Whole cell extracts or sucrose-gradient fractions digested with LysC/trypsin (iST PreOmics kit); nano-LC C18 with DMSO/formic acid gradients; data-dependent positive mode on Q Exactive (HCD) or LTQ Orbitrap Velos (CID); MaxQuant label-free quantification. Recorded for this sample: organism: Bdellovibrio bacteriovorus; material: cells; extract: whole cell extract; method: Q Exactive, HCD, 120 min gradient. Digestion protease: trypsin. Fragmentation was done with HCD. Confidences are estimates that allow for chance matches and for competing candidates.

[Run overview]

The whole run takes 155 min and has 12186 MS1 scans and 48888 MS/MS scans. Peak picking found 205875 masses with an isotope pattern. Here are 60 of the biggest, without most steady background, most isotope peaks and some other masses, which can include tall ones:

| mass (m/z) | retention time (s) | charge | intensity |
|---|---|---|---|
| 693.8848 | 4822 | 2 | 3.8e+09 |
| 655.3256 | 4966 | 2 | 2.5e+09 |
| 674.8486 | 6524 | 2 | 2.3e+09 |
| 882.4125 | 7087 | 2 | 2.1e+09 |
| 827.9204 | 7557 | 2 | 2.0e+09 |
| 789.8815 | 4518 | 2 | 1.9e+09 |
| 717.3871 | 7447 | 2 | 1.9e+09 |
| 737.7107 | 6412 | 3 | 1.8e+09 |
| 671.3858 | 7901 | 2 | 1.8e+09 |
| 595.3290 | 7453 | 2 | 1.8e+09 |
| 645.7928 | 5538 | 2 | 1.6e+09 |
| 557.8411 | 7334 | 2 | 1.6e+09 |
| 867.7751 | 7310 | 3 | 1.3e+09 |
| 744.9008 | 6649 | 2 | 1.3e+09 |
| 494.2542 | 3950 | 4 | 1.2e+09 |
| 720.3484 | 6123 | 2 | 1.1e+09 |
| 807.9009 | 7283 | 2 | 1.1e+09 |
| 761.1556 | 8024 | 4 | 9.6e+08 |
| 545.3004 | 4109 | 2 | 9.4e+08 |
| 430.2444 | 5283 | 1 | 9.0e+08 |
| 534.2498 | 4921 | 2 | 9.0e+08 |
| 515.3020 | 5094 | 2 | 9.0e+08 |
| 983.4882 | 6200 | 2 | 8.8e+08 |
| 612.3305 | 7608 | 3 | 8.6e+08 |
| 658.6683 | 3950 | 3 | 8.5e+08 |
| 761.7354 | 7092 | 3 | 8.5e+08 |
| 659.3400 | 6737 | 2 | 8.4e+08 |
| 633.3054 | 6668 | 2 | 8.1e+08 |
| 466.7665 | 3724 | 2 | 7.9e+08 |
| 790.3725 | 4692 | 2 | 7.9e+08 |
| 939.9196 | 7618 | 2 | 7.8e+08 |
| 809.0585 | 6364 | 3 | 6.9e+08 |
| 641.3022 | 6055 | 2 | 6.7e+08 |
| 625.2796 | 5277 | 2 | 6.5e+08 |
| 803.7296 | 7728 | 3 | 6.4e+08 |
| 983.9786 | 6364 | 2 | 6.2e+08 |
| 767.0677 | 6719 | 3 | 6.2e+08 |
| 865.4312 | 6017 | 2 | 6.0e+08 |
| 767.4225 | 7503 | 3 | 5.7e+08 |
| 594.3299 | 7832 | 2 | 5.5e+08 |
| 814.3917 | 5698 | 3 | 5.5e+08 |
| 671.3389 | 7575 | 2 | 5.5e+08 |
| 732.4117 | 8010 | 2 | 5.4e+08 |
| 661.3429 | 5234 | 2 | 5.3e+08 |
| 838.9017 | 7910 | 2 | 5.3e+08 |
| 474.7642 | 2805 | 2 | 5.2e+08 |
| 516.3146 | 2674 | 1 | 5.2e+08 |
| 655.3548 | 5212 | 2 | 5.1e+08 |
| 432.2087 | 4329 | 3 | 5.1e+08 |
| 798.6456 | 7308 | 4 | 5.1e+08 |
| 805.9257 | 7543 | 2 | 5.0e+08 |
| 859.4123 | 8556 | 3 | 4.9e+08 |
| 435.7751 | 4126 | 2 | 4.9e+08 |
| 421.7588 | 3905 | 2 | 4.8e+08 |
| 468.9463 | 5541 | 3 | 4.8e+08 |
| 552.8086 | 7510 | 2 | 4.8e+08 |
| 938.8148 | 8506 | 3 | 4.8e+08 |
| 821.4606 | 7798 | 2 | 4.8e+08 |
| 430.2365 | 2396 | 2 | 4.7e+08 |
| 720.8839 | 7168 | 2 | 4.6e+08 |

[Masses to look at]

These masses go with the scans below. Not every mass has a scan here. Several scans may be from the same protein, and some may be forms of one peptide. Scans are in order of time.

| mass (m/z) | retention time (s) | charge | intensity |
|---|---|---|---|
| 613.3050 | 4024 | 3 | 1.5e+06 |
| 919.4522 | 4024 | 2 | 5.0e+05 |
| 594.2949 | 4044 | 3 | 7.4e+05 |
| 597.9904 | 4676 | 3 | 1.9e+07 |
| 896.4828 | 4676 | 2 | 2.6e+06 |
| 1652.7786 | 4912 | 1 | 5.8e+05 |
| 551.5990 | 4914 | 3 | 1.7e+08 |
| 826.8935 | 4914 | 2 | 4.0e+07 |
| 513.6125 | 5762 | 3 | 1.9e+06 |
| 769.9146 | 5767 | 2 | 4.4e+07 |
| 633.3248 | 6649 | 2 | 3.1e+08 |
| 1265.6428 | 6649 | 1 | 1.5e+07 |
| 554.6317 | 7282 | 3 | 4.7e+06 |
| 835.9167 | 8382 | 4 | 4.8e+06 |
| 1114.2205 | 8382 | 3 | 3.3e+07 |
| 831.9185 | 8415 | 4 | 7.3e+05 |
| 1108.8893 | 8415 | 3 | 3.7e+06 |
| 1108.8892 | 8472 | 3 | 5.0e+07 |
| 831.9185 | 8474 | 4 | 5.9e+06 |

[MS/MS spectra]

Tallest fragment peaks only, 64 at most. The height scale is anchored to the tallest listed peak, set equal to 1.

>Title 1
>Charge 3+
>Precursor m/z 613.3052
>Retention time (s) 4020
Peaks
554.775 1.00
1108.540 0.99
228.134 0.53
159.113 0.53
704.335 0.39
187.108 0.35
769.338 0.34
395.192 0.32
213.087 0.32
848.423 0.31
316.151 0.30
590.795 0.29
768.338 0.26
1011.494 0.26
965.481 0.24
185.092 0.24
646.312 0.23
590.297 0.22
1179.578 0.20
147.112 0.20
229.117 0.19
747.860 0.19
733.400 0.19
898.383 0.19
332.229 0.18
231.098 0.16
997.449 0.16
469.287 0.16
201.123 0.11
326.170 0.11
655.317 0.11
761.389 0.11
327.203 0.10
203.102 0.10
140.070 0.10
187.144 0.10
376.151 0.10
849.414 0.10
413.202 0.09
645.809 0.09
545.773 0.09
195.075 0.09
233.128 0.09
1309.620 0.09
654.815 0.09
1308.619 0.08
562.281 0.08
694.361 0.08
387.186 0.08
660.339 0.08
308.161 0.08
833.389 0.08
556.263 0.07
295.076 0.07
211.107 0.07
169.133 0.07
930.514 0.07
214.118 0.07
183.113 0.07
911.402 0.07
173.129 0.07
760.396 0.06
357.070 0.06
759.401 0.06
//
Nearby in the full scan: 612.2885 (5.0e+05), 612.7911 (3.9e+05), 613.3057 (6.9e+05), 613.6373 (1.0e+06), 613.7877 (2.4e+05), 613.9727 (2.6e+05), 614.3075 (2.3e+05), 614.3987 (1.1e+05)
What each peak is: 147.11 = y1; 159.11 = SV-28 internal; 173.13 = IS-28 internal; 183.11 = IS-18 internal; 187.11 = SV internal; 201.12 = IS internal; 203.10 = a2; 211.11 = VE-18 internal; 213.09 = b2-18; 229.12 = VE internal; 231.10 = b2; 316.15 = SVE internal; 326.17 = b3-18; 332.23 = y2; 376.15 = PYD internal; 387.19 = SVEA internal; 413.20 = b4-18; 469.29 = y3; 545.77 = y8-18^2; 554.78 = y8^2; 590.30 = y9^2; 590.80 = y9^2 isotope; 645.81 = y10-18^2; 654.82 = y10^2; 655.32 = y10^2 isotope; 733.40 = y5; 747.86 = y12^2; 848.42 = y6; 1011.49 = y7; 1108.54 = y8; 1179.58 = y9; 1308.62 = y10; 1309.62 = y10 isotope
Leading candidate: ETISVEAPYDYTHK[Carbamidomethyl]K, highly likely, 85%; alternatively none of these, less likely, 15%
Source protein: Elongation factor G 2 (fusA2, Q6MP77)

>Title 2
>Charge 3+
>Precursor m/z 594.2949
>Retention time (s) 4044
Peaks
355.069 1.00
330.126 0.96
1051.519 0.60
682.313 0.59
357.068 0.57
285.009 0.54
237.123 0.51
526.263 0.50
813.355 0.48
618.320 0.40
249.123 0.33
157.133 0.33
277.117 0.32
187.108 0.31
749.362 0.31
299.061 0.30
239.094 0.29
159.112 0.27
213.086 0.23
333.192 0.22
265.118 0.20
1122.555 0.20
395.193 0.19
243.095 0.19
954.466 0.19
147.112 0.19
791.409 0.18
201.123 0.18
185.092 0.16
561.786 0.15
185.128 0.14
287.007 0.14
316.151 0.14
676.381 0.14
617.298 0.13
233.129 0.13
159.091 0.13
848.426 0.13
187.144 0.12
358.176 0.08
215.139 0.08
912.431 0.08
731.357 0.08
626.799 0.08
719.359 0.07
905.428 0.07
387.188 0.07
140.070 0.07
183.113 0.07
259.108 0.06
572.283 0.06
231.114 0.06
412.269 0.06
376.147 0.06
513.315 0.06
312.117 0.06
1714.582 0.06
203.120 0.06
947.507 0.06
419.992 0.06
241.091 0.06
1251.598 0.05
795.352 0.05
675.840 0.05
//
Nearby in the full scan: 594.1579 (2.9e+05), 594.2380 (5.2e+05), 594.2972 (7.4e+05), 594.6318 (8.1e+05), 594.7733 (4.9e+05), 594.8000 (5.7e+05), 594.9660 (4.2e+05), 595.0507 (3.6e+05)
Against scan 1, this peptide measures about 57.03 Da lighter. Shared peaks include that scan's y1. Shifted by that mass, divided by the ion's charge: scan 1's y5 to 676.38, y6 to 791.41, y7 to 954.47, y8 to 1051.52, y8^2 to 526.26.
What each peak is: 147.11 = y1; 213.09 = b2-18; 316.15 = SVE internal; 387.19 = SVEA internal; 412.27 = y3; 513.32 = y4; 526.26 = y8^2; 561.79 = y9^2; 617.30 = y10-18^2; 675.84 = y11^2; 676.38 = y5; 719.36 = y12^2; 791.41 = y6; 954.47 = y7; 1051.52 = y8; 1122.56 = y9; 1251.60 = y10
Leading candidate: ETISVEAPYDYTHKK, almost certain, 99%
Source protein: Elongation factor G 2 (fusA2, Q6MP77)

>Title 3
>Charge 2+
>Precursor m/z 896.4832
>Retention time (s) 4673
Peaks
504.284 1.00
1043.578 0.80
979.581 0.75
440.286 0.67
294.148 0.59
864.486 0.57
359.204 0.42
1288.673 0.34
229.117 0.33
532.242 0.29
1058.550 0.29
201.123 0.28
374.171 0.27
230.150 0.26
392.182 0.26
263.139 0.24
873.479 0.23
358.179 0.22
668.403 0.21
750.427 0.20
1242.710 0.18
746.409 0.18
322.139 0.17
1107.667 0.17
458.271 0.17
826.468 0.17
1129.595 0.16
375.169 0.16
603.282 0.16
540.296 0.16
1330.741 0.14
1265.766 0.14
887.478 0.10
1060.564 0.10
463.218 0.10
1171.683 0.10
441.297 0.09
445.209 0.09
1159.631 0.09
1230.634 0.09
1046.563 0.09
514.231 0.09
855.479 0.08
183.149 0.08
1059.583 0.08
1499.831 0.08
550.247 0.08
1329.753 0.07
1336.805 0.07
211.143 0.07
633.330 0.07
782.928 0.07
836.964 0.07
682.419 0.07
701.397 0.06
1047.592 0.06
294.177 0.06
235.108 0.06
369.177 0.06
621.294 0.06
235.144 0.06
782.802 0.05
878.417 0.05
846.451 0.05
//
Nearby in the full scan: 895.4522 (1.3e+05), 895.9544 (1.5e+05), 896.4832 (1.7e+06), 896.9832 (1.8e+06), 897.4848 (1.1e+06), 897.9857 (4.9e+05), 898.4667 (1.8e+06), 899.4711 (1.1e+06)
What each peak is: 183.15 = PI-28 internal; 201.12 = a2; 211.14 = PI internal; 229.12 = b2; 230.15 = y2-64; 235.11 = YA internal; 235.14 = VY-28 internal; 263.14 = VY internal; 294.15 = y2; 322.14 = YAS internal; 358.18 = PIM[Oxidation] internal; 374.17 = b3-18; 392.18 = b3; 440.29 = y4-64; 445.21 = b4-18; 463.22 = b4; 504.28 = y4; 532.24 = b5-18; 550.25 = b5; 603.28 = b6-18; 621.29 = b6; 633.33 = y5; 746.41 = y6; 864.49 = precursor-64^2; 887.48 = precursor-18^2; 979.58 = y9-64; 1043.58 = y9; 1046.56 = b10; 1159.63 = b11; 1171.68 = y10; 1242.71 = y11; 1288.67 = b12; 1329.75 = y12
Leading candidate: EVYASAKPTVLEPIM[Oxidation]K, almost certain, 99%
Source protein: Elongation factor G 2 (fusA2, Q6MP77)

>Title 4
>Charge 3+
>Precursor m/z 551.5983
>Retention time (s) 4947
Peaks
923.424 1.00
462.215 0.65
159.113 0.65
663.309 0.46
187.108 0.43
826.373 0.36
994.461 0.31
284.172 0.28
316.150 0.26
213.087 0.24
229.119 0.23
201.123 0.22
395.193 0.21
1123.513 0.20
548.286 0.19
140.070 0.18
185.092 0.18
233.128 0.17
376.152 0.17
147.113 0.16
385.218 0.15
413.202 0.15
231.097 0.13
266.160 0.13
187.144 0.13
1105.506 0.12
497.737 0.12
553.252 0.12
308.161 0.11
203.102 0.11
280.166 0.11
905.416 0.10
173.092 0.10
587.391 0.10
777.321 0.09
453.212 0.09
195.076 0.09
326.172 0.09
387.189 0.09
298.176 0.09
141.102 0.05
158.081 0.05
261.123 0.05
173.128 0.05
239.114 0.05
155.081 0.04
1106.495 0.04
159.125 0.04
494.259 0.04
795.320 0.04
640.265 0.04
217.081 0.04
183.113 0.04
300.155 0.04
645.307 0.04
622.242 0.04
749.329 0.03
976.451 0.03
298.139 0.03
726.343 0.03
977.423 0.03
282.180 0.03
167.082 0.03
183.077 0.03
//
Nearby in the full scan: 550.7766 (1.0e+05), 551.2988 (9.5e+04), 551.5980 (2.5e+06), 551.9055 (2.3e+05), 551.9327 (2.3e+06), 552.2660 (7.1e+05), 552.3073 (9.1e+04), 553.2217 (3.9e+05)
Against scan 2, the neutral mass is about 128.09 Da lighter. Recurring here: scan 2's y1. Moved by the same mass: scan 2's y3 to 284.17 (y2 here), y4 to 385.22 (y3 here), y5 to 548.29 (y4 here), y6 to 663.31 (y5 here), y7 to 826.37 (y6 here).
What each peak is: 147.11 = y1; 159.11 = SV-28 internal; 173.13 = IS-28 internal; 183.11 = IS-18 internal; 187.11 = SV internal; 201.12 = IS internal; 203.10 = a2; 213.09 = b2-18; 229.12 = VE internal; 231.10 = b2; 233.13 = PY-28 internal; 239.11 = TH internal; 261.12 = PY internal; 266.16 = y2-18; 284.17 = y2; 298.14 = EAP internal; 300.16 = VEA internal; 316.15 = SVE internal; 326.17 = b3-18; 376.15 = PYD internal; 385.22 = y3; 387.19 = SVEA internal; 413.20 = b4-18; 453.21 = y7-18^2; 462.22 = y7^2; 497.74 = y8^2; 548.29 = y4; 553.25 = y9-18^2; 640.27 = PYDYT internal; 645.31 = y5-18; 663.31 = y5; 777.32 = PYDYTH internal; 826.37 = y6; 905.42 = y7-18; 923.42 = y7; 976.45 = y8-18; 994.46 = y8; 1105.51 = b10; 1123.51 = y9
Leading candidate: ETISVEAPYDYTHK, almost certain, 99%
Source protein: Elongation factor G 2 (fusA2, Q6MP77)

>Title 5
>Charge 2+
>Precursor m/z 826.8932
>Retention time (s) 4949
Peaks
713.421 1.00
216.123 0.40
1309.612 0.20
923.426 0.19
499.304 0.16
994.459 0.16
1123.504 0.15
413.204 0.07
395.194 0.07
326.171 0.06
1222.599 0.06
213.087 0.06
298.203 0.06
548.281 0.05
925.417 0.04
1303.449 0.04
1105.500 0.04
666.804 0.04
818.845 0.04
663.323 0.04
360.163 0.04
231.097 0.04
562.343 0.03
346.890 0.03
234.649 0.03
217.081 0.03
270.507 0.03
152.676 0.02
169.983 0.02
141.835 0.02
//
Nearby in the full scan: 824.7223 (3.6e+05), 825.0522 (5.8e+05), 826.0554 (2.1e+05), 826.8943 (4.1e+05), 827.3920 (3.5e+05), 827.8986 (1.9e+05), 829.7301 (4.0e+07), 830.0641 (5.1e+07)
Same neutral mass as scan 4, at another charge and at about the same time. The peaks in common include scan 4's b2, b10, y4, y7, y8 and y9.
What each peak is: 213.09 = b2-18; 231.10 = b2; 326.17 = b3-18; 413.20 = b4-18; 548.28 = y4; 923.43 = y7; 994.46 = y8; 1105.50 = b10; 1123.50 = y9; 1309.61 = y11
Leading candidate: ETISVEAPYDYTHK, highly likely, 90%
Source protein: Elongation factor G 2 (fusA2, Q6MP77)

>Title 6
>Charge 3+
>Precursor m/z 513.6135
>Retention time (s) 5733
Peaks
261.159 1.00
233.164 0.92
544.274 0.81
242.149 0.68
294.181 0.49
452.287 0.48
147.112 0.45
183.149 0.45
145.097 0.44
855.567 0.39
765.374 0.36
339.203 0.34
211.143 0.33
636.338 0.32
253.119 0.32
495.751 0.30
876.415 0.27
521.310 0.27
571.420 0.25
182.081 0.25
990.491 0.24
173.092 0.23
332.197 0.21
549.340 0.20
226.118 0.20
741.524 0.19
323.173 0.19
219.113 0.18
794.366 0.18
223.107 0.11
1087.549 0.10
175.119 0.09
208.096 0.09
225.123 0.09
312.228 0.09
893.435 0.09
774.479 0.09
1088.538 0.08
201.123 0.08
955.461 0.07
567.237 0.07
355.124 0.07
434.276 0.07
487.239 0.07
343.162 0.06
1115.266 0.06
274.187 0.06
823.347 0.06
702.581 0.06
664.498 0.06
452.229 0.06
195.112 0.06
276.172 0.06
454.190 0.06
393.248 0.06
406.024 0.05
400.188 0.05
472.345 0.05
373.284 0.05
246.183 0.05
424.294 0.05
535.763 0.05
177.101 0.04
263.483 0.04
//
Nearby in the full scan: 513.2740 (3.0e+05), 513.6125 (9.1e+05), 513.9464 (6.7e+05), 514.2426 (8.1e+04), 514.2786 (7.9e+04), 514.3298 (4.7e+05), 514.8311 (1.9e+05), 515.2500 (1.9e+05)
What each peak is: 147.11 = y1; 183.15 = PL-28 internal; 195.11 = PP internal; 211.14 = PL internal; 225.12 = b2-17; 226.12 = QP internal; 242.15 = b2; 261.16 = y5^2; 276.17 = y2-18; 294.18 = y2; 323.17 = PPQ internal; 339.20 = b3; 343.16 = DGAV internal; 393.25 = y3; 424.29 = a4; 434.28 = b4-18; 452.29 = b4; 487.24 = y9-17^2; 495.75 = y9^2; 521.31 = y5; 535.76 = y10-17^2; 544.27 = y10^2; 549.34 = b5; 636.34 = y6; 765.37 = y7; 876.42 = y8-17; 893.44 = y8; 990.49 = y9; 1087.55 = y10
Leading candidate: IQPLPPQEDGAVFK, almost certain, 99%
Source protein: Elongation factor G 2 (fusA2, Q6MP77)
Probably co-isolated: TANGIVVLIK (2+), giving 173.09 = b2; 373.28 = y3; 571.42 = y5; 741.52 = y7; 855.57 = y8

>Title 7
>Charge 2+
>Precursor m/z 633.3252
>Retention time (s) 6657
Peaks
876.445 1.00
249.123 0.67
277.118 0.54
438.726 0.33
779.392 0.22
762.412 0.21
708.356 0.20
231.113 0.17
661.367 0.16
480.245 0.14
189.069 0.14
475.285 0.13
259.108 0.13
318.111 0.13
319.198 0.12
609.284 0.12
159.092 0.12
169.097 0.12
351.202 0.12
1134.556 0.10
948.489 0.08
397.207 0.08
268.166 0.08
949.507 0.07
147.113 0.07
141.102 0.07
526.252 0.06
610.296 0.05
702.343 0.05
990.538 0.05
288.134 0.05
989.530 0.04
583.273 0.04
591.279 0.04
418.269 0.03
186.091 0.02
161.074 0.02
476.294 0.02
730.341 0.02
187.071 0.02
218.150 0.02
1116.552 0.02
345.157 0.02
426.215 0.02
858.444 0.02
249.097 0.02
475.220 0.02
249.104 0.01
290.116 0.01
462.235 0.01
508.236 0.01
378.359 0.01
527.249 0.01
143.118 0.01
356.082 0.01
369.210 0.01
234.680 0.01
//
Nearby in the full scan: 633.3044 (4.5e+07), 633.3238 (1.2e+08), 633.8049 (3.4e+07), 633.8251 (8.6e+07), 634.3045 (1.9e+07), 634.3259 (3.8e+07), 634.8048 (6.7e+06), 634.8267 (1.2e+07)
What each peak is: 141.10 = PA-28 internal; 147.11 = y1; 169.10 = PA internal; 187.07 = EG internal; 249.12 = a2; 259.11 = b2-18; 268.17 = PAV internal; 277.12 = b2; 351.20 = y3; 397.21 = PAVE internal; 438.73 = y8^2; 462.24 = y4-18; 480.25 = y4; 526.25 = PAVEE internal; 583.27 = PAVEEG internal; 591.28 = y5-18; 609.28 = y5; 708.36 = y6; 779.39 = y7; 876.45 = y8; 989.53 = y9; 990.54 = y9 isotope
Leading candidate: EFIPAVEEGFK, almost certain, 99%
Source protein: Elongation factor G 2 (fusA2, Q6MP77)
Probably co-isolated: MGEWTWGVTAK (2+), giving 189.07 = b2; 218.15 = y2; 318.11 = b3; 319.20 = y3; 418.27 = y4; 475.29 = y5; 661.37 = y6; 762.41 = y7; 948.49 = y8; 1134.56 = y10

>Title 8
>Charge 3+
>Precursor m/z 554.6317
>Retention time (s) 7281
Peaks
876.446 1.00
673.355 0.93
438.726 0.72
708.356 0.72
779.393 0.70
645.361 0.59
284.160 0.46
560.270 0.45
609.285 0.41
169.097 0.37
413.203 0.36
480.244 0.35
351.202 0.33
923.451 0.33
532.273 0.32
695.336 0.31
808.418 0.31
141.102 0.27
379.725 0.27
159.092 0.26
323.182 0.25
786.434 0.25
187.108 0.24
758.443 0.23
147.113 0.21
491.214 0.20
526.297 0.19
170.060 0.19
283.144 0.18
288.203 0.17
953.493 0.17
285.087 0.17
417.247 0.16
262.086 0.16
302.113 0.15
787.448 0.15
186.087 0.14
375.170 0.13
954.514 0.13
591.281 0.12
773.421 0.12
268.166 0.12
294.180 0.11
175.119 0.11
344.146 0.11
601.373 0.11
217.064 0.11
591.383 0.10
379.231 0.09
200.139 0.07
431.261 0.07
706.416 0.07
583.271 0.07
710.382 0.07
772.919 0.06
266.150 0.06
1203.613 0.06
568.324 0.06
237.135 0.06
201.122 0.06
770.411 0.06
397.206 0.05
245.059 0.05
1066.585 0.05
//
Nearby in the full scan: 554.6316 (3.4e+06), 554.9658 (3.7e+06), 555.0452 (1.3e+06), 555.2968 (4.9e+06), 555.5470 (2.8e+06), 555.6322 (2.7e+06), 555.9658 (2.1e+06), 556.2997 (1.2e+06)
Compared with scan 7, this peptide measures about 396.24 Da heavier. The peaks in common include scan 7's y1, y3, y4, y5, y6, y7, y8 and y8^2. Moved by the same mass: scan 7's b2 to 673.36 (b5 here).
What each peak is: 141.10 = PA-28 internal; 147.11 = y1; 169.10 = PA internal; 268.17 = PAV internal; 284.16 = PK[Carboxymethyl] internal; 294.18 = y2; 351.20 = y3; 379.23 = b3-18; 397.21 = PAVE internal; 413.20 = PK[Carboxymethyl]E internal; 438.73 = y8^2; 480.24 = y4; 560.27 = PK[Carboxymethyl]EF internal; 583.27 = PAVEEG internal; 591.28 = y5-18; 609.29 = y5; 645.36 = a5; 673.36 = b5; 708.36 = y6; 758.44 = a6; 770.41 = PK[Carboxymethyl]EFIP internal; 779.39 = y7; 786.43 = b6; 876.45 = y8
Leading candidate: IPK[Carboxymethyl]EFIPAVEEGFK, more likely than not, 70%; alternatively none of these, less likely, 30%
Source protein: Elongation factor G 2 (fusA2, Q6MP77), if the peptide is right

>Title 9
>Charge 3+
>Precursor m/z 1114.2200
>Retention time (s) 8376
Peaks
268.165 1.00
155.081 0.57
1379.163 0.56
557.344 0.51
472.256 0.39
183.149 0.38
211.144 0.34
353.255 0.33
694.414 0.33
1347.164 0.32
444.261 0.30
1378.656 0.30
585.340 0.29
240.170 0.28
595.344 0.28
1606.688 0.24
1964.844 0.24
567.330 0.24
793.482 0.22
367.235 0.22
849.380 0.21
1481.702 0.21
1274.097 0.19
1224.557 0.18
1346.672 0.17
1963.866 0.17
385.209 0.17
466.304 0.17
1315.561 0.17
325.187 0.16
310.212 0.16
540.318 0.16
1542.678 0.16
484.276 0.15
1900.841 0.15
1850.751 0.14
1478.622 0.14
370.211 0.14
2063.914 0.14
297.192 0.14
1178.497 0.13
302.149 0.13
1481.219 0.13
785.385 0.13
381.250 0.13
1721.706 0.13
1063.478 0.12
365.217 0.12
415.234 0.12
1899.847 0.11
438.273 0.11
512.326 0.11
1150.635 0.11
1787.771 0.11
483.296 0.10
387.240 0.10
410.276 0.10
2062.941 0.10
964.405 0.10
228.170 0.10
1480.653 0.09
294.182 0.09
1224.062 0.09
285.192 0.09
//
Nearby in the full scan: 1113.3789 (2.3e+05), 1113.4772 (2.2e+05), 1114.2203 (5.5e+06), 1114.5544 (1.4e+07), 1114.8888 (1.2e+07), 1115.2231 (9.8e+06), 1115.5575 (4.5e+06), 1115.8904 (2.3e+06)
What each peak is: 155.08 = b2; 240.17 = a3; 268.17 = b3; 294.18 = y2; 302.15 = GFP internal; 310.21 = PIV internal; 353.26 = a4; 365.22 = y3; 367.24 = PIVG internal; 381.25 = b4; 385.21 = VGVE internal; 410.28 = a5; 415.23 = IGFP internal; 438.27 = b5; 466.30 = PIVGV internal; 557.34 = a6; 567.33 = b6-18; 585.34 = b6; 595.34 = PIVGVE internal; 785.39 = y7-64; 849.38 = y7; 964.41 = y8; 1063.48 = y9; 1178.50 = y10; 1224.06 = y22^2; 1224.56 = y22^2 isotope; 1315.56 = y11; 1378.66 = y25^2; 1379.16 = y25^2 isotope; 1478.62 = y12; 1542.68 = y14-64; 1606.69 = y14; 1721.71 = y15; 1850.75 = y16; 1899.85 = y17-64; 1900.84 = y17-64 isotope
Leading candidate: GPLIGFPIVGVEVVLEDGAYHDVDSSYM[Oxidation]AFK, almost certain, 99%
Source protein: Elongation factor G 2 (fusA2, Q6MP77)

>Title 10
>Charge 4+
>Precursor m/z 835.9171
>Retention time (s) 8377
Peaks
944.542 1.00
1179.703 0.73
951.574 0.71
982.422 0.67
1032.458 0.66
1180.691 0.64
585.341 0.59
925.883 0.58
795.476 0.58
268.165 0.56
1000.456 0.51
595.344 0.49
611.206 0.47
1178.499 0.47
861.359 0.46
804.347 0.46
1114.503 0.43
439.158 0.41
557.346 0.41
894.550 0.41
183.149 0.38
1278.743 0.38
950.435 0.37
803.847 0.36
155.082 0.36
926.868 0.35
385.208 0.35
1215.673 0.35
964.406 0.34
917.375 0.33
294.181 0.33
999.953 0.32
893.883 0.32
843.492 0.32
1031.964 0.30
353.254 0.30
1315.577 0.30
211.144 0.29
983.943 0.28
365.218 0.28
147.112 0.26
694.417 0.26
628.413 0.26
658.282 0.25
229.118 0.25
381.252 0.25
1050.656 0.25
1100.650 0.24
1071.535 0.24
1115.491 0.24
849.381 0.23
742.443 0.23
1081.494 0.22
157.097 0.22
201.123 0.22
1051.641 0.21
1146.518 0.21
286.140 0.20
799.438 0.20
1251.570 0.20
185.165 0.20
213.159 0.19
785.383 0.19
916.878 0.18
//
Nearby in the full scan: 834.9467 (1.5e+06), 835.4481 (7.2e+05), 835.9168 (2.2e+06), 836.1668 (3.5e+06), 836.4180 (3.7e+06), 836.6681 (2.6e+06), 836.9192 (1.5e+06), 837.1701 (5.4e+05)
The same neutral mass as scan 9, at another charge and at about the same time. Recurring here: scan 9's b4, b6, y2, y3, y7, y8, y10 and y11.
What each peak is: 147.11 = y1; 155.08 = b2; 157.10 = VG internal; 183.15 = PL-28 internal; 185.17 = IV-28 internal; 201.12 = VE-28 internal; 211.14 = PL internal; 213.16 = IV internal; 229.12 = VE internal; 268.17 = b3; 286.14 = GVE internal; 294.18 = y2; 353.25 = a4; 365.22 = y3; 381.25 = b4; 385.21 = VGVE internal; 557.35 = a6; 585.34 = b6; 595.34 = PIVGVE internal; 658.28 = y11^2; 785.38 = y7-64; 795.48 = b8; 803.85 = y14^2; 804.35 = y14^2 isotope; 849.38 = y7; 861.36 = y15^2; 893.88 = y16-64^2; 894.55 = b9; 916.88 = y16-18^2; 917.38 = y16-17^2; 925.88 = y16^2; 951.57 = b10; 964.41 = y8; 982.42 = y17^2; 999.95 = y18-64^2; 1000.46 = y18-64^2 isotope; 1031.96 = y18^2; 1032.46 = y18^2 isotope; 1081.49 = y19^2; 1114.50 = y10-64; 1178.50 = y10; 1251.57 = y11-64; 1278.74 = b13; 1315.58 = y11
Leading candidate: GPLIGFPIVGVEVVLEDGAYHDVDSSYM[Oxidation]AFK, almost certain, 99%
Source protein: Elongation factor G 2 (fusA2, Q6MP77)

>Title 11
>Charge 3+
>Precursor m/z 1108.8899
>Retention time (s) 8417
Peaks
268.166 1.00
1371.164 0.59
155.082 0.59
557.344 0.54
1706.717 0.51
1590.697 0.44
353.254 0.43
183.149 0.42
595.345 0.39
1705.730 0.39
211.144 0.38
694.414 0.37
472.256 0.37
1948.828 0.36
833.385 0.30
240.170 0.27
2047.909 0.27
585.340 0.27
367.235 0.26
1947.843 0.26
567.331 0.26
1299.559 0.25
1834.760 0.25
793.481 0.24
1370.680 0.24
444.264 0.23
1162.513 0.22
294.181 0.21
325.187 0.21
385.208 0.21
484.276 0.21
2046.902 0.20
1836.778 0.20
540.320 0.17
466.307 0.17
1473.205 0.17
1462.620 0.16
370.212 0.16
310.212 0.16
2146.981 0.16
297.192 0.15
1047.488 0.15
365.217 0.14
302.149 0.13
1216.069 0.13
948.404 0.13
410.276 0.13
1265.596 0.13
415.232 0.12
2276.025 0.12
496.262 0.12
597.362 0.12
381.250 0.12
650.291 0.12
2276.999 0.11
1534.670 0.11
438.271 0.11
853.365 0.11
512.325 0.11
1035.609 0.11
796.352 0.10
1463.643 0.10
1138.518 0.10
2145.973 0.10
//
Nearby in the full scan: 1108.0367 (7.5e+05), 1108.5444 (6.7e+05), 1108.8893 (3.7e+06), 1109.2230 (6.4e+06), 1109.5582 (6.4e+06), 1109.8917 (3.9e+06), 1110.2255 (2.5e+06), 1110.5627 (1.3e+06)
Compared with scan 9, the neutral mass is about 15.99 Da lighter. Recurring here: that scan's b2, b3, b4, b5, b6, y2 and y3. Moved by the same mass: that scan's y7 to 833.39, y8 to 948.40, y9 to 1047.49, y10 to 1162.51, y11 to 1299.56.
What each peak is: 155.08 = b2; 183.15 = PL-28 internal; 211.14 = PL internal; 240.17 = a3; 268.17 = b3; 294.18 = y2; 302.15 = GFP internal; 310.21 = PIV internal; 353.25 = a4; 365.22 = y3; 367.24 = PIVG internal; 381.25 = b4; 385.21 = VGVE internal; 410.28 = a5; 415.23 = IGFP internal; 438.27 = b5; 466.31 = PIVGV internal; 496.26 = y4; 557.34 = a6; 567.33 = b6-18; 585.34 = b6; 595.35 = PIVGVE internal; 650.29 = y11^2; 833.39 = y7; 853.37 = y15^2; 948.40 = y8; 1047.49 = y9; 1162.51 = y10; 1216.07 = y22^2; 1265.60 = y23^2; 1299.56 = y11; 1370.68 = y25^2; 1462.62 = y12; 1590.70 = y14; 1705.73 = y15; 1834.76 = y16; 1947.84 = y17; 2046.90 = y18; 2047.91 = y18 isotope; 2145.97 = y19; 2146.98 = y19 isotope
Leading candidate: GPLIGFPIVGVEVVLEDGAYHDVDSSYMAFK, almost certain, 99%
Source protein: Elongation factor G 2 (fusA2, Q6MP77)

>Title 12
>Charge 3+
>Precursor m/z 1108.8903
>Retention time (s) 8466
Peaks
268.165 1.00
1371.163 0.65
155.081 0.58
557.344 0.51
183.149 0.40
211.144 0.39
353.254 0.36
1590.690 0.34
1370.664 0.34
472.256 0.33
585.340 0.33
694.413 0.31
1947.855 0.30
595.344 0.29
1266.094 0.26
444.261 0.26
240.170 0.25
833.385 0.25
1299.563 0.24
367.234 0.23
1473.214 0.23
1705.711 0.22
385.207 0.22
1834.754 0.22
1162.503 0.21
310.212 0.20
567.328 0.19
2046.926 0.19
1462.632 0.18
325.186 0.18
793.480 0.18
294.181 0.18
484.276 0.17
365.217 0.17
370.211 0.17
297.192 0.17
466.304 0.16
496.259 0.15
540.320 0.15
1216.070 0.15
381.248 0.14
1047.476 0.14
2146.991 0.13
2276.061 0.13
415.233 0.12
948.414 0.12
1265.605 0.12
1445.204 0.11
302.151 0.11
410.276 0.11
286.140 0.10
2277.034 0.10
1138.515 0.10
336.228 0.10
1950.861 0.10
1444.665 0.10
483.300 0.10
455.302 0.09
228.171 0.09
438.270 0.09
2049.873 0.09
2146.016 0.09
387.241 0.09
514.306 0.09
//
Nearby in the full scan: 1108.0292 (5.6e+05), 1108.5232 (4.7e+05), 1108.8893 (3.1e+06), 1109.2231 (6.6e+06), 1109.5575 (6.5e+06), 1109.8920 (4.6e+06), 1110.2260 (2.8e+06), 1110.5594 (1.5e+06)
Same precursor as scan 11. The peaks in common include scan 11's y14, y15, y16, y17, y18, y22^2, y23^2 and y25^2.
What each peak is: 155.08 = b2; 183.15 = PL-28 internal; 211.14 = PL internal; 240.17 = a3; 268.17 = b3; 286.14 = GVE internal; 294.18 = y2; 302.15 = GFP internal; 310.21 = PIV internal; 353.25 = a4; 365.22 = y3; 367.23 = PIVG internal; 381.25 = b4; 385.21 = VGVE internal; 410.28 = a5; 415.23 = IGFP internal; 438.27 = b5; 466.30 = PIVGV internal; 496.26 = y4; 557.34 = a6; 567.33 = b6-18; 585.34 = b6; 595.34 = PIVGVE internal; 833.39 = y7; 948.41 = y8; 1047.48 = y9; 1162.50 = y10; 1216.07 = y22^2; 1265.61 = y23^2; 1299.56 = y11; 1370.66 = y25^2; 1371.16 = y25^2 isotope; 1462.63 = y12; 1590.69 = y14; 1705.71 = y15; 1834.75 = y16; 1947.86 = y17; 2046.93 = y18
Leading candidate: GPLIGFPIVGVEVVLEDGAYHDVDSSYMAFK, almost certain, 99%
Source protein: Elongation factor G 2 (fusA2, Q6MP77)

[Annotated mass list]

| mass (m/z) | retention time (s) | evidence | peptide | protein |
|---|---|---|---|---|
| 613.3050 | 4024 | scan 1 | ETISVEAPYDYTHK[Carbamidomethyl]K | fusA2 |
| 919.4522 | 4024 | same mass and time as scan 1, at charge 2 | ETISVEAPYDYTHK[Carbamidomethyl]K | fusA2 |
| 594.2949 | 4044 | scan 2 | ETISVEAPYDYTHKK | fusA2 |
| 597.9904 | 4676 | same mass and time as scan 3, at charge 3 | EVYASAKPTVLEPIM[Oxidation]K | fusA2 |
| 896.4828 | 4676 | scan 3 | EVYASAKPTVLEPIM[Oxidation]K | fusA2 |
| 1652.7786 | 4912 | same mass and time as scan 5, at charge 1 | ETISVEAPYDYTHK | fusA2 |
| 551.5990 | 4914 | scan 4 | ETISVEAPYDYTHK | fusA2 |
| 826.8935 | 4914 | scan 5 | ETISVEAPYDYTHK | fusA2 |
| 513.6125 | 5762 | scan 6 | IQPLPPQEDGAVFK | fusA2 |
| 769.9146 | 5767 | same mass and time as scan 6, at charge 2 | IQPLPPQEDGAVFK | fusA2 |
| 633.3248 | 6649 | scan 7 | EFIPAVEEGFK | fusA2 |
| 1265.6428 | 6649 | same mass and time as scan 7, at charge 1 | EFIPAVEEGFK | fusA2 |
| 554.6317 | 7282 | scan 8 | IPK[Carboxymethyl]EFIPAVEEGFK (uncertain) | fusA2, if the peptide is right |
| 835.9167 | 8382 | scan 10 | GPLIGFPIVGVEVVLEDGAYHDVDSSYM[Oxidation]AFK | fusA2 |
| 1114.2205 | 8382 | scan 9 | GPLIGFPIVGVEVVLEDGAYHDVDSSYM[Oxidation]AFK | fusA2 |
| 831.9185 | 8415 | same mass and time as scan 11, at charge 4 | GPLIGFPIVGVEVVLEDGAYHDVDSSYMAFK | fusA2 |
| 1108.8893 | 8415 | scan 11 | GPLIGFPIVGVEVVLEDGAYHDVDSSYMAFK | fusA2 |
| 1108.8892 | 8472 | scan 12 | GPLIGFPIVGVEVVLEDGAYHDVDSSYMAFK | fusA2 |
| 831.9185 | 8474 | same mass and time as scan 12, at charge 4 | GPLIGFPIVGVEVVLEDGAYHDVDSSYMAFK | fusA2 |

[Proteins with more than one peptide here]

- Scans 1, 2, 3, 4, 5, 6, 7, 9, 10, 11 and 12: 6 peptides of Elongation factor G 2 (fusA2, Q6MP77). These scans cover residues 484-498, 513-526, 539-549, 555-585 and 594-609 of its 702 residues. Scan 8 may belong here too.